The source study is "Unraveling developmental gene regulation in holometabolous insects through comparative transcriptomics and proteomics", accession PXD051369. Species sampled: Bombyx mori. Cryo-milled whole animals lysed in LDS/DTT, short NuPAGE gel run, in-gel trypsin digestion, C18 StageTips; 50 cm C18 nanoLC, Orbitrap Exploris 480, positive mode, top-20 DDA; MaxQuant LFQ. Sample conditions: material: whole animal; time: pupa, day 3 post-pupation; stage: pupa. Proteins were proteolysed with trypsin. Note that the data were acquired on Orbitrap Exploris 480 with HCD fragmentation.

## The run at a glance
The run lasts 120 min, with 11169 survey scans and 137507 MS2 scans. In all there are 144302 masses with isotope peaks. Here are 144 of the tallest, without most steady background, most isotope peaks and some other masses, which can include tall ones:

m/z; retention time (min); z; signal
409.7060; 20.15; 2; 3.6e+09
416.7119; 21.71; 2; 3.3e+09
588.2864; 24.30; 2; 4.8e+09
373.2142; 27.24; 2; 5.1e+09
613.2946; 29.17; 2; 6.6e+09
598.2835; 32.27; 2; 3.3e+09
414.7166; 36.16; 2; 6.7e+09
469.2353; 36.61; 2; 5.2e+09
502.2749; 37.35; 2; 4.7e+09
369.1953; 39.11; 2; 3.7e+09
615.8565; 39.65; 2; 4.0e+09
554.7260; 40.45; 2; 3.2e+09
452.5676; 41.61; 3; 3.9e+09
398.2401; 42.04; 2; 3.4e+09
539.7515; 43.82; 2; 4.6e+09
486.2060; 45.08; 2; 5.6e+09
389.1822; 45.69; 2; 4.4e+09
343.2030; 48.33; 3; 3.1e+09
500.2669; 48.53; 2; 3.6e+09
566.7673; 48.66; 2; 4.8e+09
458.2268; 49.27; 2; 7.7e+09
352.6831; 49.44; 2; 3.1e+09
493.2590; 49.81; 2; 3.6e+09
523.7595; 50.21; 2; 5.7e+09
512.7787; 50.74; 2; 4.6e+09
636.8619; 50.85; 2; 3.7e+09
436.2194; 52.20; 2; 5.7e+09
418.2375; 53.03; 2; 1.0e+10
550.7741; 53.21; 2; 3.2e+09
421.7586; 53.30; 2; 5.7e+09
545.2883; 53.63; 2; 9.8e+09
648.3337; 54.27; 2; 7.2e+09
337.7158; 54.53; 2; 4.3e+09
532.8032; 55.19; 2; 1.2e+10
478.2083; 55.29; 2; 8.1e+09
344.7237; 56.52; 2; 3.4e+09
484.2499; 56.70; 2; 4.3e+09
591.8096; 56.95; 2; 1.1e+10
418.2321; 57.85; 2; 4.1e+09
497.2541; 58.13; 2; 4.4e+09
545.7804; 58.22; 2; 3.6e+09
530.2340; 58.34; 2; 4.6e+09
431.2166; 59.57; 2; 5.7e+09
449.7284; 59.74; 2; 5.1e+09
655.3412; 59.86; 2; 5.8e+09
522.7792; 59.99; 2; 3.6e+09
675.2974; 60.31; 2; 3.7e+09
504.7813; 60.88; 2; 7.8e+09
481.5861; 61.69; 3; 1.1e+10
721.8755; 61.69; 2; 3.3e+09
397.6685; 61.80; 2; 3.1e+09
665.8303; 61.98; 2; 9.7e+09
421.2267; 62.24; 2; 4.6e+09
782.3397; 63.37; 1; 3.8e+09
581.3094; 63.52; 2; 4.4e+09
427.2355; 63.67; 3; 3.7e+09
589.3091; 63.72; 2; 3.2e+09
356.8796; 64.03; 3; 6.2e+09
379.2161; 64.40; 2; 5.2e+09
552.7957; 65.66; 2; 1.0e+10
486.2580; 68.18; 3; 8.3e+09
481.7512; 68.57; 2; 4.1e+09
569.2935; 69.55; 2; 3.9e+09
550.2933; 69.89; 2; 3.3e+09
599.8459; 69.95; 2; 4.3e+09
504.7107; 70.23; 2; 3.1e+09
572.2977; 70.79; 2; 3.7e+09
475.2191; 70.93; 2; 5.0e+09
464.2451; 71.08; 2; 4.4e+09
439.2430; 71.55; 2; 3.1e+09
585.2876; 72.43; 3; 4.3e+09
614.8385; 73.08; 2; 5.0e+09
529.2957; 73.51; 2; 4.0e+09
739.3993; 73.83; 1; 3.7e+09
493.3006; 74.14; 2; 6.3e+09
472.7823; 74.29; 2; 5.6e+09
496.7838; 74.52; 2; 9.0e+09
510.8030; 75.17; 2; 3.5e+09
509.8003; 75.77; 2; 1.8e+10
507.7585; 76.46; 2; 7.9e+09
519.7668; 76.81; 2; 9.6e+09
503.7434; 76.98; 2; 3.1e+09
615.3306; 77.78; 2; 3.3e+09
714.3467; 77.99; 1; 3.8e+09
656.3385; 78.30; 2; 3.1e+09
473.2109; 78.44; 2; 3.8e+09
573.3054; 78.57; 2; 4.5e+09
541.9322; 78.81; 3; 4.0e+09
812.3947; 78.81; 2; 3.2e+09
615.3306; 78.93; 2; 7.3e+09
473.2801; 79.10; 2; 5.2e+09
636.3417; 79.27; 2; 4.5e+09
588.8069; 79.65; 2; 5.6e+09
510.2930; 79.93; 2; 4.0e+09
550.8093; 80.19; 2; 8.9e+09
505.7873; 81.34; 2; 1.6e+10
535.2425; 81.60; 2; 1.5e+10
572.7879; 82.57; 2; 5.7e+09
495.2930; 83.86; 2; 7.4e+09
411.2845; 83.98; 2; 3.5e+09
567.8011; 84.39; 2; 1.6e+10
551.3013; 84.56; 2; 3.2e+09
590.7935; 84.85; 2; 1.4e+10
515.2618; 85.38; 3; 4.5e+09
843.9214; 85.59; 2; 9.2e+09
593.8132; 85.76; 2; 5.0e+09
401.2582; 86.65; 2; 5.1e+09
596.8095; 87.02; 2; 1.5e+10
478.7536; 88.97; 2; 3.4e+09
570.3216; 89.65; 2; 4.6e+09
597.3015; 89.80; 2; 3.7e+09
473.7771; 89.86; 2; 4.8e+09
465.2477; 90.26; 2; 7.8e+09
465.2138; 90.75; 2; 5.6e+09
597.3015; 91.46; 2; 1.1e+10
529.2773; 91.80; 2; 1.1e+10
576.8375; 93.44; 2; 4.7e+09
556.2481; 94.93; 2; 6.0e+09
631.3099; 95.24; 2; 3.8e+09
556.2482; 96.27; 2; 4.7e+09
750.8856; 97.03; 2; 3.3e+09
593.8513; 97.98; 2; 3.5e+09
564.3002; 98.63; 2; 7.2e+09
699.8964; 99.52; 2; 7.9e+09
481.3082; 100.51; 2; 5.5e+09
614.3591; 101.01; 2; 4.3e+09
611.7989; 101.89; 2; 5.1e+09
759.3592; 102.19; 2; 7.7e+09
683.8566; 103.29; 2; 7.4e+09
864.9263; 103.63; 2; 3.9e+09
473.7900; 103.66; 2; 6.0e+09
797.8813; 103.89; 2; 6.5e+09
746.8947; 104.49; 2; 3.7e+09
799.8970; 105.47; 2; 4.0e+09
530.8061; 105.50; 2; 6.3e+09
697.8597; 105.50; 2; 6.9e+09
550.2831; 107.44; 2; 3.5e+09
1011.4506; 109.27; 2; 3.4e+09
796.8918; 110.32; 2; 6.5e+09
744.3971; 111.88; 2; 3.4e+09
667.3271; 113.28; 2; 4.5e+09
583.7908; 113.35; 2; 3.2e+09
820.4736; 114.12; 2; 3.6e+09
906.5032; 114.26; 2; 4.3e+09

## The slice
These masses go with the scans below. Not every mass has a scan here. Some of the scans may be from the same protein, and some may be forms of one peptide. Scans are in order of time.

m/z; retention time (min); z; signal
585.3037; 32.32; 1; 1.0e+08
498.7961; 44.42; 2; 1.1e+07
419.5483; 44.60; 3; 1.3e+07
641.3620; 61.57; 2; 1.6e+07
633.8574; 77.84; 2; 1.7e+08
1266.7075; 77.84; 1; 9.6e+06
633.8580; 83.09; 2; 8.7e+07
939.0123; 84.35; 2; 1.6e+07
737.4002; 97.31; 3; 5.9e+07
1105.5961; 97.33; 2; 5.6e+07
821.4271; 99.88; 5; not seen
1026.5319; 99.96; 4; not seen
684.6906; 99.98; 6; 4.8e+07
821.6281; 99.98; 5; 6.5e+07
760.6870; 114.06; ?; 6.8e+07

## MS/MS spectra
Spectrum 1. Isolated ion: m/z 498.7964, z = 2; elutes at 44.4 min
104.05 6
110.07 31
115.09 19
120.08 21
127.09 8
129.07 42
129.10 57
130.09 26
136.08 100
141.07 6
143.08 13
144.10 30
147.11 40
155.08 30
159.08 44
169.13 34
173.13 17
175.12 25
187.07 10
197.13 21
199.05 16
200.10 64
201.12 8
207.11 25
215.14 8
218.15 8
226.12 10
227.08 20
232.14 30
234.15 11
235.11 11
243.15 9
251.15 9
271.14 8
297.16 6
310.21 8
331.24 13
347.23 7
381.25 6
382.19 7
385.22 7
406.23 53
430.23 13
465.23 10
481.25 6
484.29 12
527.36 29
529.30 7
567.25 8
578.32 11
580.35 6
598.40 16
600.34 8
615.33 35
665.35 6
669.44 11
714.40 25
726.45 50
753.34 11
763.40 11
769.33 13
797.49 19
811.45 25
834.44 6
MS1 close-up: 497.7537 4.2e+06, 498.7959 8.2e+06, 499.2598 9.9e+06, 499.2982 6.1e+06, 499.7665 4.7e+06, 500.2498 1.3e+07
Annotation:
b2 129.07
y1-H2O 129.10
y1-NH3 130.09
y1 147.11
b3 200.10
y2-NH3 201.12
y2 218.15
a4 243.15
b4 271.14
int GAAP 297.16
int PVL 310.21
y3 331.24
int APVL 381.25
y5 527.36
y6 598.40
y7 669.44
y8 726.45
y9 797.49
Suggested sequence: GAAAGAAPVLAK - 0.99
From: Putative cuticle protein (BmorCPH2, C0H6F8)

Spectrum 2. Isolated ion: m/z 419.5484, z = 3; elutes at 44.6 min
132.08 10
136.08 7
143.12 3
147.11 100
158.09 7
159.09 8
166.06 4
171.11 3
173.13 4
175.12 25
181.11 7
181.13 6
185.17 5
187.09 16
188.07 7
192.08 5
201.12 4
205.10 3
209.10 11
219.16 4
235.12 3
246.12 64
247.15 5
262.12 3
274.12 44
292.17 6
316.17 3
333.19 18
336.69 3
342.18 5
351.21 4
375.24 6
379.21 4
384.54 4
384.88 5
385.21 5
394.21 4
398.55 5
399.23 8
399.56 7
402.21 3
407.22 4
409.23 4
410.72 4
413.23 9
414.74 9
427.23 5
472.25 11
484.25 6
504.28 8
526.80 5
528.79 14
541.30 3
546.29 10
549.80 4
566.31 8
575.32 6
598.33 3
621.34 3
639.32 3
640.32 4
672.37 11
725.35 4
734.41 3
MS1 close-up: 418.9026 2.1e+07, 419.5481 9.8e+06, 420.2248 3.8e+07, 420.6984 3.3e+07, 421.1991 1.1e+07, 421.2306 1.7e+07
Annotation:
W immonium 159.09
a2 181.11
y1-H2O 187.09
y1 205.10
b2 209.10
y2 262.12
b4 379.21
b8^2+ 394.21
y6 640.32
Suggested sequence: AHGLTHGLAHGW - 0.75
From: Putative cuticle protein (BmorCPH2, C0H6F8), if the peptide is right

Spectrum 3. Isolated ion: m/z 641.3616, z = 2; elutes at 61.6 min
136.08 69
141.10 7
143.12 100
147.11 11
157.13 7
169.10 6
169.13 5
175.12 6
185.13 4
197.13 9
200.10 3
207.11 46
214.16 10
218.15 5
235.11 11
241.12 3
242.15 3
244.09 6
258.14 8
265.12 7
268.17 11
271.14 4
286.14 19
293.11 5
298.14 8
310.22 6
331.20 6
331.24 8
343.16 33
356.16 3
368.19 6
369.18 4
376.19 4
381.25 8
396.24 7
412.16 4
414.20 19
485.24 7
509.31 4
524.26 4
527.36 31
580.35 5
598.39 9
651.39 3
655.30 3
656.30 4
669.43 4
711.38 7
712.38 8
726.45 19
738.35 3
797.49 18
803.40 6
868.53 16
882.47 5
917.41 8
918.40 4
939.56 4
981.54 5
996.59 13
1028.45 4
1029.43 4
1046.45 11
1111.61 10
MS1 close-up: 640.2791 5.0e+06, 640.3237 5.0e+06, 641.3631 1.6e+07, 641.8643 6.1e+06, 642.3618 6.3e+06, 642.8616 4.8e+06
Relative to scan 1, this peptide measures about 285.13 Da heavier. Recurring here: scan 1's y1, y2, y3, y5, y6, y7, y8 and y9. Moved by the same mass: that scan's b2 to 414.20 (b4 here), b3 to 485.24 (b5 here).
Annotation:
int AP-CO 141.10
a1 143.12
y1 147.11
int LA-CO 157.13
int AP 169.10
int PV-CO 169.13
int LA 185.13
int PV 197.13
int GAA 200.10
y2 218.15
int DGA 244.09
a2 258.14
int APV 268.17
int GAAA 271.14
b2 286.14
int PVL 310.22
y3 331.24
b3 343.16
int APVL 381.25
b4 414.20
b5 485.24
y5 527.36
y6 598.39
y7 669.43
y8 726.45
y9 797.49
y10 868.53
y11 939.56
y12 996.59
y13 1111.61
Suggested sequence: [Carbamidomethyl]-LDGAAAGAAPVLAK - 0.85
From: Putative cuticle protein (BmorCPH2, C0H6F8)

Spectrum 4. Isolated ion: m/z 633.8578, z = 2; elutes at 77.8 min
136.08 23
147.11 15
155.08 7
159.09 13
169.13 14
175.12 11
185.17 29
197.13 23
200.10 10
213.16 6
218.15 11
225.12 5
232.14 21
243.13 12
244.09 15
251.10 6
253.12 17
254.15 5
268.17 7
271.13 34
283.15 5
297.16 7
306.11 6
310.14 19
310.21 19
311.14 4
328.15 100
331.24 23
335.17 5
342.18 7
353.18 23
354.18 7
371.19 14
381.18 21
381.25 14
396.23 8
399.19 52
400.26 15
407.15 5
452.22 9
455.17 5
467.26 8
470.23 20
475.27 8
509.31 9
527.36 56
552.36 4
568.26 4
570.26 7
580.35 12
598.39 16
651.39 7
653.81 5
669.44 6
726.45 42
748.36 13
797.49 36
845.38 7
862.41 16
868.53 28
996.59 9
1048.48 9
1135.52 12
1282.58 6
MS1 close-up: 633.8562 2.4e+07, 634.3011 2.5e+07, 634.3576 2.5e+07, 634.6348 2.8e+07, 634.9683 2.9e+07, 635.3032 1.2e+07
Compared with scan 3, the neutral mass is about 15.01 Da lighter. The peaks in common include that scan's y2, y3, y5, y6, y8, y9, y10 and y12. Shifted by that mass: scan 3's b2 to 271.13, b3 to 328.15, b4 to 399.19, b5 to 470.23.
Annotation:
y1 147.11
int PV-CO 169.13
int VL-CO 185.17
int PV 197.13
int GAA 200.10
int VL 213.16
y2 218.15
a2 243.13
int DGA 244.09
b2-H2O 253.12
int APV 268.17
b2 271.13
int GAAP 297.16
b3-H2O 310.14
int PVL 310.21
b3 328.15
y3 331.24
a4 371.19
b4-H2O 381.18
int APVL 381.25
b4 399.19
b5-H2O 452.22
b5 470.23
y5 527.36
y6 598.39
y8 726.45
y9 797.49
y10 868.53
y12 996.59
Suggested sequence: [Acetyl]-LDGAAAGAAPVLAK - 0.85
From: Putative cuticle protein (BmorCPH2, C0H6F8)

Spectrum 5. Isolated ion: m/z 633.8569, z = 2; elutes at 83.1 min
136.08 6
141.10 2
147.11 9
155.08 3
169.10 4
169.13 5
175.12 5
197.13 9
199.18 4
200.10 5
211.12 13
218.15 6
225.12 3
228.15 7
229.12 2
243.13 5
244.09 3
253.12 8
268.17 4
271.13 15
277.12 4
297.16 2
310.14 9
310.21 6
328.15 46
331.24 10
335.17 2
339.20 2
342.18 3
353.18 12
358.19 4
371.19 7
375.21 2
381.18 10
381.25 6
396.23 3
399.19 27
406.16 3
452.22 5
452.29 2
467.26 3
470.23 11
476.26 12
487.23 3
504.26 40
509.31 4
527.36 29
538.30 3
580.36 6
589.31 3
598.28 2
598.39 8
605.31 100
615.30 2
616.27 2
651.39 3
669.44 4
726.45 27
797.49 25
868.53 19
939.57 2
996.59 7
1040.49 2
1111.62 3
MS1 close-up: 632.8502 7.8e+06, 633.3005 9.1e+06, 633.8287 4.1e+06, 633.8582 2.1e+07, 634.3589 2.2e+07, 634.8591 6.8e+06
The same precursor as scan 4, but 5 min later. Recurring here: scan 4's y2, y3, y5, y6, y8, y9, y10 and y12.
Annotation:
int AP-CO 141.10
y1 147.11
int AP 169.10
int PV-CO 169.13
int PV 197.13
int GAA 200.10
y2 218.15
a2 243.13
int DGA 244.09
b2-H2O 253.12
int APV 268.17
b2 271.13
int GAAP 297.16
b3-H2O 310.14
int PVL 310.21
b3 328.15
y3 331.24
int AAPV 339.20
a4 371.19
b4-H2O 381.18
int APVL 381.25
b4 399.19
b5-H2O 452.22
b5 470.23
y5 527.36
y6 598.39
y7 669.44
y8 726.45
y9 797.49
y10 868.53
y11 939.57
y12 996.59
y13 1111.62
Suggested sequence: [Acetyl]-LDGAAAGAAPVLAK - 0.85
From: Putative cuticle protein (BmorCPH2, C0H6F8)

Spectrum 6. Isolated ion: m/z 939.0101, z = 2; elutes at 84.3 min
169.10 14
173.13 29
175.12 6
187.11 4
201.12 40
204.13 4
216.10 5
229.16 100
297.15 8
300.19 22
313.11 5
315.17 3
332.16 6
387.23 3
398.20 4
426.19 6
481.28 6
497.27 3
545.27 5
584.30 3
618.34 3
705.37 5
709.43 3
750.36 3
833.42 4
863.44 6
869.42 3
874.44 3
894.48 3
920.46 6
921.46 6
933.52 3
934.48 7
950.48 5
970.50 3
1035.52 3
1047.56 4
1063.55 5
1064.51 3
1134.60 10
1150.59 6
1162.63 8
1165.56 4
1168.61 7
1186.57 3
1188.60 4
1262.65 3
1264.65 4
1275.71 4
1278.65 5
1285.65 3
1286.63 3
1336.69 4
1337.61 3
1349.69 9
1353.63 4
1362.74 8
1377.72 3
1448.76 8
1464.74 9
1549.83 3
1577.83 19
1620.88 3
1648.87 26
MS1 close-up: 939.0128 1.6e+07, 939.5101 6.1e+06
Annotation:
int PA 169.10
a2 173.13
int VS 187.11
b2 201.12
int SQ 216.10
y2 229.16
int PAQ 297.15
b3 300.19
int VSQ 315.17
b4 387.23
int PAQIA 481.28
b5-H2O 497.27
b6-H2O 584.30
y7 709.43
y9 933.52
b11-H2O 1150.59
y11 1162.63
b11 1168.61
y12 1275.71
b13 1336.69
y13 1362.74
b14 1464.74
a15 1549.83
b15 1577.83
a16 1620.88
b16 1648.87
Suggested sequence: TVVSQSLTQSHPAQIAPL - 0.99
From: Putative cuticle protein (BmorCPH2, C0H6F8)

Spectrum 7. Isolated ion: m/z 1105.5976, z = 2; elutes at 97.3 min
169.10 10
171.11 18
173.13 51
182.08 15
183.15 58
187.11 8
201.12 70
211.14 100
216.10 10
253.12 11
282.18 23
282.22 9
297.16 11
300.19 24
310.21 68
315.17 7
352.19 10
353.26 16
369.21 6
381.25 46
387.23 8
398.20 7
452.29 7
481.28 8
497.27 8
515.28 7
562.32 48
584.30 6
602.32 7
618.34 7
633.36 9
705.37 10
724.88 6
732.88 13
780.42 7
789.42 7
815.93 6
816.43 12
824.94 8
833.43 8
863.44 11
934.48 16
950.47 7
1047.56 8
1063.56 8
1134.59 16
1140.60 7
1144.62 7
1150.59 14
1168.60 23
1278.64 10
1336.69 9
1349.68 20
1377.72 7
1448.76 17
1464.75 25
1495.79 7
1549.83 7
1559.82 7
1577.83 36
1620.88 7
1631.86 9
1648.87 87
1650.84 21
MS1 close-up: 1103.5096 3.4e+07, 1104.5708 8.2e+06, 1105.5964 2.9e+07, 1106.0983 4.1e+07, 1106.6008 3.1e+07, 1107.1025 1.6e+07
Relative to scan 6, the neutral mass is about 333.17 Da heavier. Recurring here: that scan's b2, b3, b4, b11, b13, b14, b15 and b16. Moved by the same mass: that scan's y2 to 562.32 (y5 here), y11 to 1495.79 (y14 here).
Annotation:
int PA 169.10
int VA 171.11
a2 173.13
y1 182.08
int PL-CO 183.15
int VS 187.11
b2 201.12
int PL 211.14
int SQ 216.10
y2 253.12
b3-H2O 282.18
int PAQ 297.16
b3 300.19
int PLV 310.21
int VSQ 315.17
y3 352.19
b4-H2O 369.21
int APLV 381.25
b4 387.23
int PAQIA 481.28
b5-H2O 497.27
b5 515.28
y5 562.32
b6-H2O 584.30
b6 602.32
y6 633.36
b14^2+ 732.88
b15-H2O^2+ 780.42
b15^2+ 789.42
b16-H2O^2+ 815.93
b16-H2O^2+ isotope 816.43
b16^2+ 824.94
a11 1140.60
b11-H2O 1150.59
b11 1168.60
b13 1336.69
y13-NH3 1377.72
b14 1464.75
y14 1495.79
a15 1549.83
b15-H2O 1559.82
b15 1577.83
a16 1620.88
b16-NH3 1631.86
b16 1648.87
Suggested sequence: TVVSQSLTQSHPAQIAPLVAY - 0.99
From: Putative cuticle protein (BmorCPH2, C0H6F8)

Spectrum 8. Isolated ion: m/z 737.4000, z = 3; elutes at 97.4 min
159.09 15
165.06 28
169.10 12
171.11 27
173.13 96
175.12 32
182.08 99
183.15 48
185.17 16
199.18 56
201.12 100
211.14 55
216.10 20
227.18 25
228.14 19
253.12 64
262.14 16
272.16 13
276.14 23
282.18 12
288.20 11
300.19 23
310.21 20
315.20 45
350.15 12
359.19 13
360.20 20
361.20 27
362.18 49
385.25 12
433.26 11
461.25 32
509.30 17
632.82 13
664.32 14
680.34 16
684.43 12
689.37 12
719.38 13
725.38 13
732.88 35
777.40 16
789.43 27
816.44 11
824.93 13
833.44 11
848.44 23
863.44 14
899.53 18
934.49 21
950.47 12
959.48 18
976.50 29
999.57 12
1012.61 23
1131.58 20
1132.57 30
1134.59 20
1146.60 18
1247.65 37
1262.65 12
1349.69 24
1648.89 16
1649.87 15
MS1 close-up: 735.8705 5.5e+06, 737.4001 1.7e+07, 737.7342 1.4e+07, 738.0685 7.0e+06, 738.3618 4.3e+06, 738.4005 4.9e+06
Same neutral mass as scan 7, in a different charge state and at about the same time. The peaks in common include that scan's b2, b3, b14^2+, b15^2+, b16, b16^2+, y1 and y2.
Annotation:
a2 173.13
y1 182.08
b2 201.12
y2 253.12
b3-H2O 282.18
b3 300.19
int PLV 310.21
y13-NH3^2+ 689.37
b14^2+ 732.88
b15^2+ 789.43
b8 816.44
b16^2+ 824.93
y16^2+ 848.44
b12-H2O 1247.65
b16 1648.89
Suggested sequence: TVVSQSLTQSHPAQIAPLVAY - 0.90
From: Putative cuticle protein (BmorCPH2, C0H6F8)

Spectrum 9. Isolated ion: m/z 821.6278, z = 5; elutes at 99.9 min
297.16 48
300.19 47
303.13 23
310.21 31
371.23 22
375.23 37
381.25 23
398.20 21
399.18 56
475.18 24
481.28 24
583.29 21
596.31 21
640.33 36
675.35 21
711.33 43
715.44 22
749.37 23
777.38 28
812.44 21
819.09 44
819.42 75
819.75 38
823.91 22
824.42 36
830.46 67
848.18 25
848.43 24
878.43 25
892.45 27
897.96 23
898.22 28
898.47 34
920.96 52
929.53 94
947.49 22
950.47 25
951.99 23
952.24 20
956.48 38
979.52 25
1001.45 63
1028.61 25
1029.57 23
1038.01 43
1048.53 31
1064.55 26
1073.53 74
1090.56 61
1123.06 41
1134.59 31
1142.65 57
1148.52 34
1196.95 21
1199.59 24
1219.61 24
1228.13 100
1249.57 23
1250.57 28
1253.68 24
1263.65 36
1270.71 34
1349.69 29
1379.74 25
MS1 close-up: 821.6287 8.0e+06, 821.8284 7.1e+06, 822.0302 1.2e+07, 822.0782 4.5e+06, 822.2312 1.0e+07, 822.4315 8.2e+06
Annotation:
int PAQ 297.16
b3 300.19
int SQS 303.13
int PLV 310.21
int APLV 381.25
y3 399.18
int PAQIA 481.28
y6 640.33
y7 777.38
y24^3+ 819.09
y24^3+ isotope 819.42
y16^2+ 823.91
y16^2+ isotope 824.42
y8 878.43
y17^2+ 892.45
y18^2+ 920.96
y19^2+ 956.48
b19^2+ 979.52
y20^2+ 1038.01
y10 1048.53
y21^2+ 1073.53
y22^2+ 1123.06
y35^3+ 1196.95
y24^2+ 1228.13
y25^2+ 1263.65
Suggested sequence: TVVSQSLTQSHPAQIAPLVAYAGHGLGYAHGLTHGLAHGW at M+1 - 0.85
From: Putative cuticle protein (BmorCPH2, C0H6F8)

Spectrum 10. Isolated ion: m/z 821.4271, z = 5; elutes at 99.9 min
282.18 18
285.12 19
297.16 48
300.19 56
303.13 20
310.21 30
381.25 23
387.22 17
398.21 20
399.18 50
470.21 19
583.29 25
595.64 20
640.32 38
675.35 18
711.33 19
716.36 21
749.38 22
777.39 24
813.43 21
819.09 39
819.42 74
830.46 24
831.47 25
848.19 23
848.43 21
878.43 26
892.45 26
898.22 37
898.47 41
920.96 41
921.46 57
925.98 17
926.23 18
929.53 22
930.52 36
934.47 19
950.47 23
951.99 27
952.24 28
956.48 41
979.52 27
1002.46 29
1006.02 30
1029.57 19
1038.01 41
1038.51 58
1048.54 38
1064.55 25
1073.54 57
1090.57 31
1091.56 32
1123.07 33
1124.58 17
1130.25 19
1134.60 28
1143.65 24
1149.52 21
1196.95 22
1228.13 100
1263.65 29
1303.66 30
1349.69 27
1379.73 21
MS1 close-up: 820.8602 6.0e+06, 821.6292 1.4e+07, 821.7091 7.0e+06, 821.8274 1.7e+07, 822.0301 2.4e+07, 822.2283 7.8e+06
Annotation:
b3-H2O 282.18
int SQS-H2O 285.12
int PAQ 297.16
b3 300.19
int SQS 303.13
int PLV 310.21
int APLV 381.25
b4 387.22
y3 399.18
y4 470.21
y6 640.32
y7 777.39
y24^3+ 819.09
y24^3+ isotope 819.42
y8 878.43
y17^2+ 892.45
y18^2+ 920.96
y18^2+ isotope 921.46
y19^2+ 956.48
y20^2+ 1038.01
y20^2+ isotope 1038.51
y10 1048.54
y21^2+ 1073.54
y22^2+ 1123.07
y33^3+ 1130.25
y35^3+ 1196.95
y24^2+ 1228.13
y25^2+ 1263.65
Suggested sequence: TVVSQSLTQSHPAQIAPLVAYAGHGLGYAHGLTHGLAHGW - 0.90
From: Putative cuticle protein (BmorCPH2, C0H6F8)

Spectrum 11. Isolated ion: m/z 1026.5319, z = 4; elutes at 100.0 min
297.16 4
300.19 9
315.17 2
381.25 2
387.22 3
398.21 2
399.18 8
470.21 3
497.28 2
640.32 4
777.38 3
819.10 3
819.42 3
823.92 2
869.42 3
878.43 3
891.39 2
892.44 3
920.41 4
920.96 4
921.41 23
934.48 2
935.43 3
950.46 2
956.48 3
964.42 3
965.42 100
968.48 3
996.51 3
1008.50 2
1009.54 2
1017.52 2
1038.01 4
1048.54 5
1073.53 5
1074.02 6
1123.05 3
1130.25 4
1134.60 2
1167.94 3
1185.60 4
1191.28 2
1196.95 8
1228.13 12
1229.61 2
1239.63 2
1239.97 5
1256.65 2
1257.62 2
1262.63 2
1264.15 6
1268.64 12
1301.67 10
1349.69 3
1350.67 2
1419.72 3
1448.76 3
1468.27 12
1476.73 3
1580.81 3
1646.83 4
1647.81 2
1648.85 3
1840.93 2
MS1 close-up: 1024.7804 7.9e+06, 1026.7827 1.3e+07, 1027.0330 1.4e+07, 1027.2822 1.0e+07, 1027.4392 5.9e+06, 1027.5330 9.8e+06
Same neutral mass as scan 10, in a different charge state and at about the same time. The peaks in common include that scan's y19^2+, y20^2+, y21^2+, y22^2+, y24^2+, y24^3+, y33^3+ and y35^3+.
Annotation:
int PAQ 297.16
b3 300.19
int VSQ 315.17
int APLV 381.25
b4 387.22
y3 399.18
y4 470.21
b5-H2O 497.28
y6 640.32
y7 777.38
y24^3+ 819.10
y16^2+ 823.92
y8 878.43
y17^2+ 892.44
y18^2+ 920.96
y19^2+ 956.48
y20^2+ 1038.01
y10 1048.54
y21^2+ 1073.53
y22^2+ 1123.05
y33^3+ 1130.25
y34^3+ 1167.94
y11 1185.60
y35^3+ 1196.95
y24^2+ 1228.13
y36^3+ 1239.63
y36^3+ isotope 1239.97
y12 1256.65
y37^3+ 1268.64
y38^3+ 1301.67
y13 1419.72
y29^2+ 1468.27
y14 1476.73
y16 1646.83
b16 1648.85
y18 1840.93
Suggested sequence: TVVSQSLTQSHPAQIAPLVAYAGHGLGYAHGLTHGLAHGW - 0.99
From: Putative cuticle protein (BmorCPH2, C0H6F8)

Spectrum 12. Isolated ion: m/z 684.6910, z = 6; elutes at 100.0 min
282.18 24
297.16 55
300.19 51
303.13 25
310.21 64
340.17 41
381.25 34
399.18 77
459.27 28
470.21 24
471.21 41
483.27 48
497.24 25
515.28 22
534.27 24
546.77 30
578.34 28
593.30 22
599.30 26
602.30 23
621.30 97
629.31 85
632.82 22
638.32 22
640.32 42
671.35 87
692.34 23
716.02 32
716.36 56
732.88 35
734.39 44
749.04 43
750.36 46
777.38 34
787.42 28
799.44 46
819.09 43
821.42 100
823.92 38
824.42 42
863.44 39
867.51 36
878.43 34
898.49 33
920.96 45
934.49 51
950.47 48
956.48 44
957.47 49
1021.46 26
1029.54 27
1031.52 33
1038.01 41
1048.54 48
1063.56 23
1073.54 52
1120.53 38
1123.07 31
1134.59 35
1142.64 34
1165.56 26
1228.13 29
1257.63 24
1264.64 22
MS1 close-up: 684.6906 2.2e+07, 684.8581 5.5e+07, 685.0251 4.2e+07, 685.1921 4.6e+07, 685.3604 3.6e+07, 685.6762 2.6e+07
Same neutral mass as scan 10, at another charge and at about the same time. Recurring here: that scan's y10, y18^2+, y19^2+, y20^2+, y21^2+, y22^2+, y24^2+ and y24^3+.
Annotation:
b3-H2O 282.18
int PAQ 297.16
b3 300.19
int SQS 303.13
int PLV 310.21
y3 399.18
y4 470.21
b5 515.28
y11^2+ 593.30
y6 640.32
y20^3+ 692.34
y21^3+ 716.02
y21^3+ isotope 716.36
b14^2+ 732.88
y22^3+ 749.04
y7 777.38
y24^3+ 819.09
y16^2+ 823.92
y16^2+ isotope 824.42
y8 878.43
y18^2+ 920.96
y19^2+ 956.48
y20^2+ 1038.01
y10 1048.54
y21^2+ 1073.54
y22^2+ 1123.07
y24^2+ 1228.13
Suggested sequence: TVVSQSLTQSHPAQIAPLVAYAGHGLGYAHGLTHGLAHGW - 0.90
From: Putative cuticle protein (BmorCPH2, C0H6F8)
Another precursor seems to contribute: VPFAAHGYGGYLSLSIMDR, charge 3, m/z 685.34; its peaks: y4 534.27, y5 621.30, y6 734.39, y7 821.42, b11 1120.53

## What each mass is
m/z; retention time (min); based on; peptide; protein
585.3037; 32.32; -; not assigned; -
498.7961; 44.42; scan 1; GAAAGAAPVLAK; BmorCPH2
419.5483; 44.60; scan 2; AHGLTHGLAHGW (uncertain); BmorCPH2, if the peptide is right
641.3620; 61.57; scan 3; [Carbamidomethyl]-LDGAAAGAAPVLAK; BmorCPH2
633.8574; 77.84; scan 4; [Acetyl]-LDGAAAGAAPVLAK; BmorCPH2
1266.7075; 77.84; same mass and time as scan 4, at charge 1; [Acetyl]-LDGAAAGAAPVLAK; BmorCPH2
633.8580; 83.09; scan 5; [Acetyl]-LDGAAAGAAPVLAK; BmorCPH2
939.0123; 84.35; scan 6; TVVSQSLTQSHPAQIAPL; BmorCPH2
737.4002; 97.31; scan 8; TVVSQSLTQSHPAQIAPLVAY; BmorCPH2
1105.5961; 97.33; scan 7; TVVSQSLTQSHPAQIAPLVAY; BmorCPH2
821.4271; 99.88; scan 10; TVVSQSLTQSHPAQIAPLVAYAGHGLGYAHGLTHGLAHGW; BmorCPH2
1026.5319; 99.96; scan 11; TVVSQSLTQSHPAQIAPLVAYAGHGLGYAHGLTHGLAHGW; BmorCPH2
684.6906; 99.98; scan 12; TVVSQSLTQSHPAQIAPLVAYAGHGLGYAHGLTHGLAHGW; BmorCPH2
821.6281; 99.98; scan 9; TVVSQSLTQSHPAQIAPLVAYAGHGLGYAHGLTHGLAHGW at M+1; BmorCPH2
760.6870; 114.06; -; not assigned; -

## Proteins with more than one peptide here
- Scans 1, 3, 4, 5, 6, 7, 8, 9, 10, 11 and 12: 5 peptides of Putative cuticle protein (BmorCPH2, C0H6F8). These scans cover residues 111-124 and 176-215 of its 215 residues. Scan 2 may belong here too.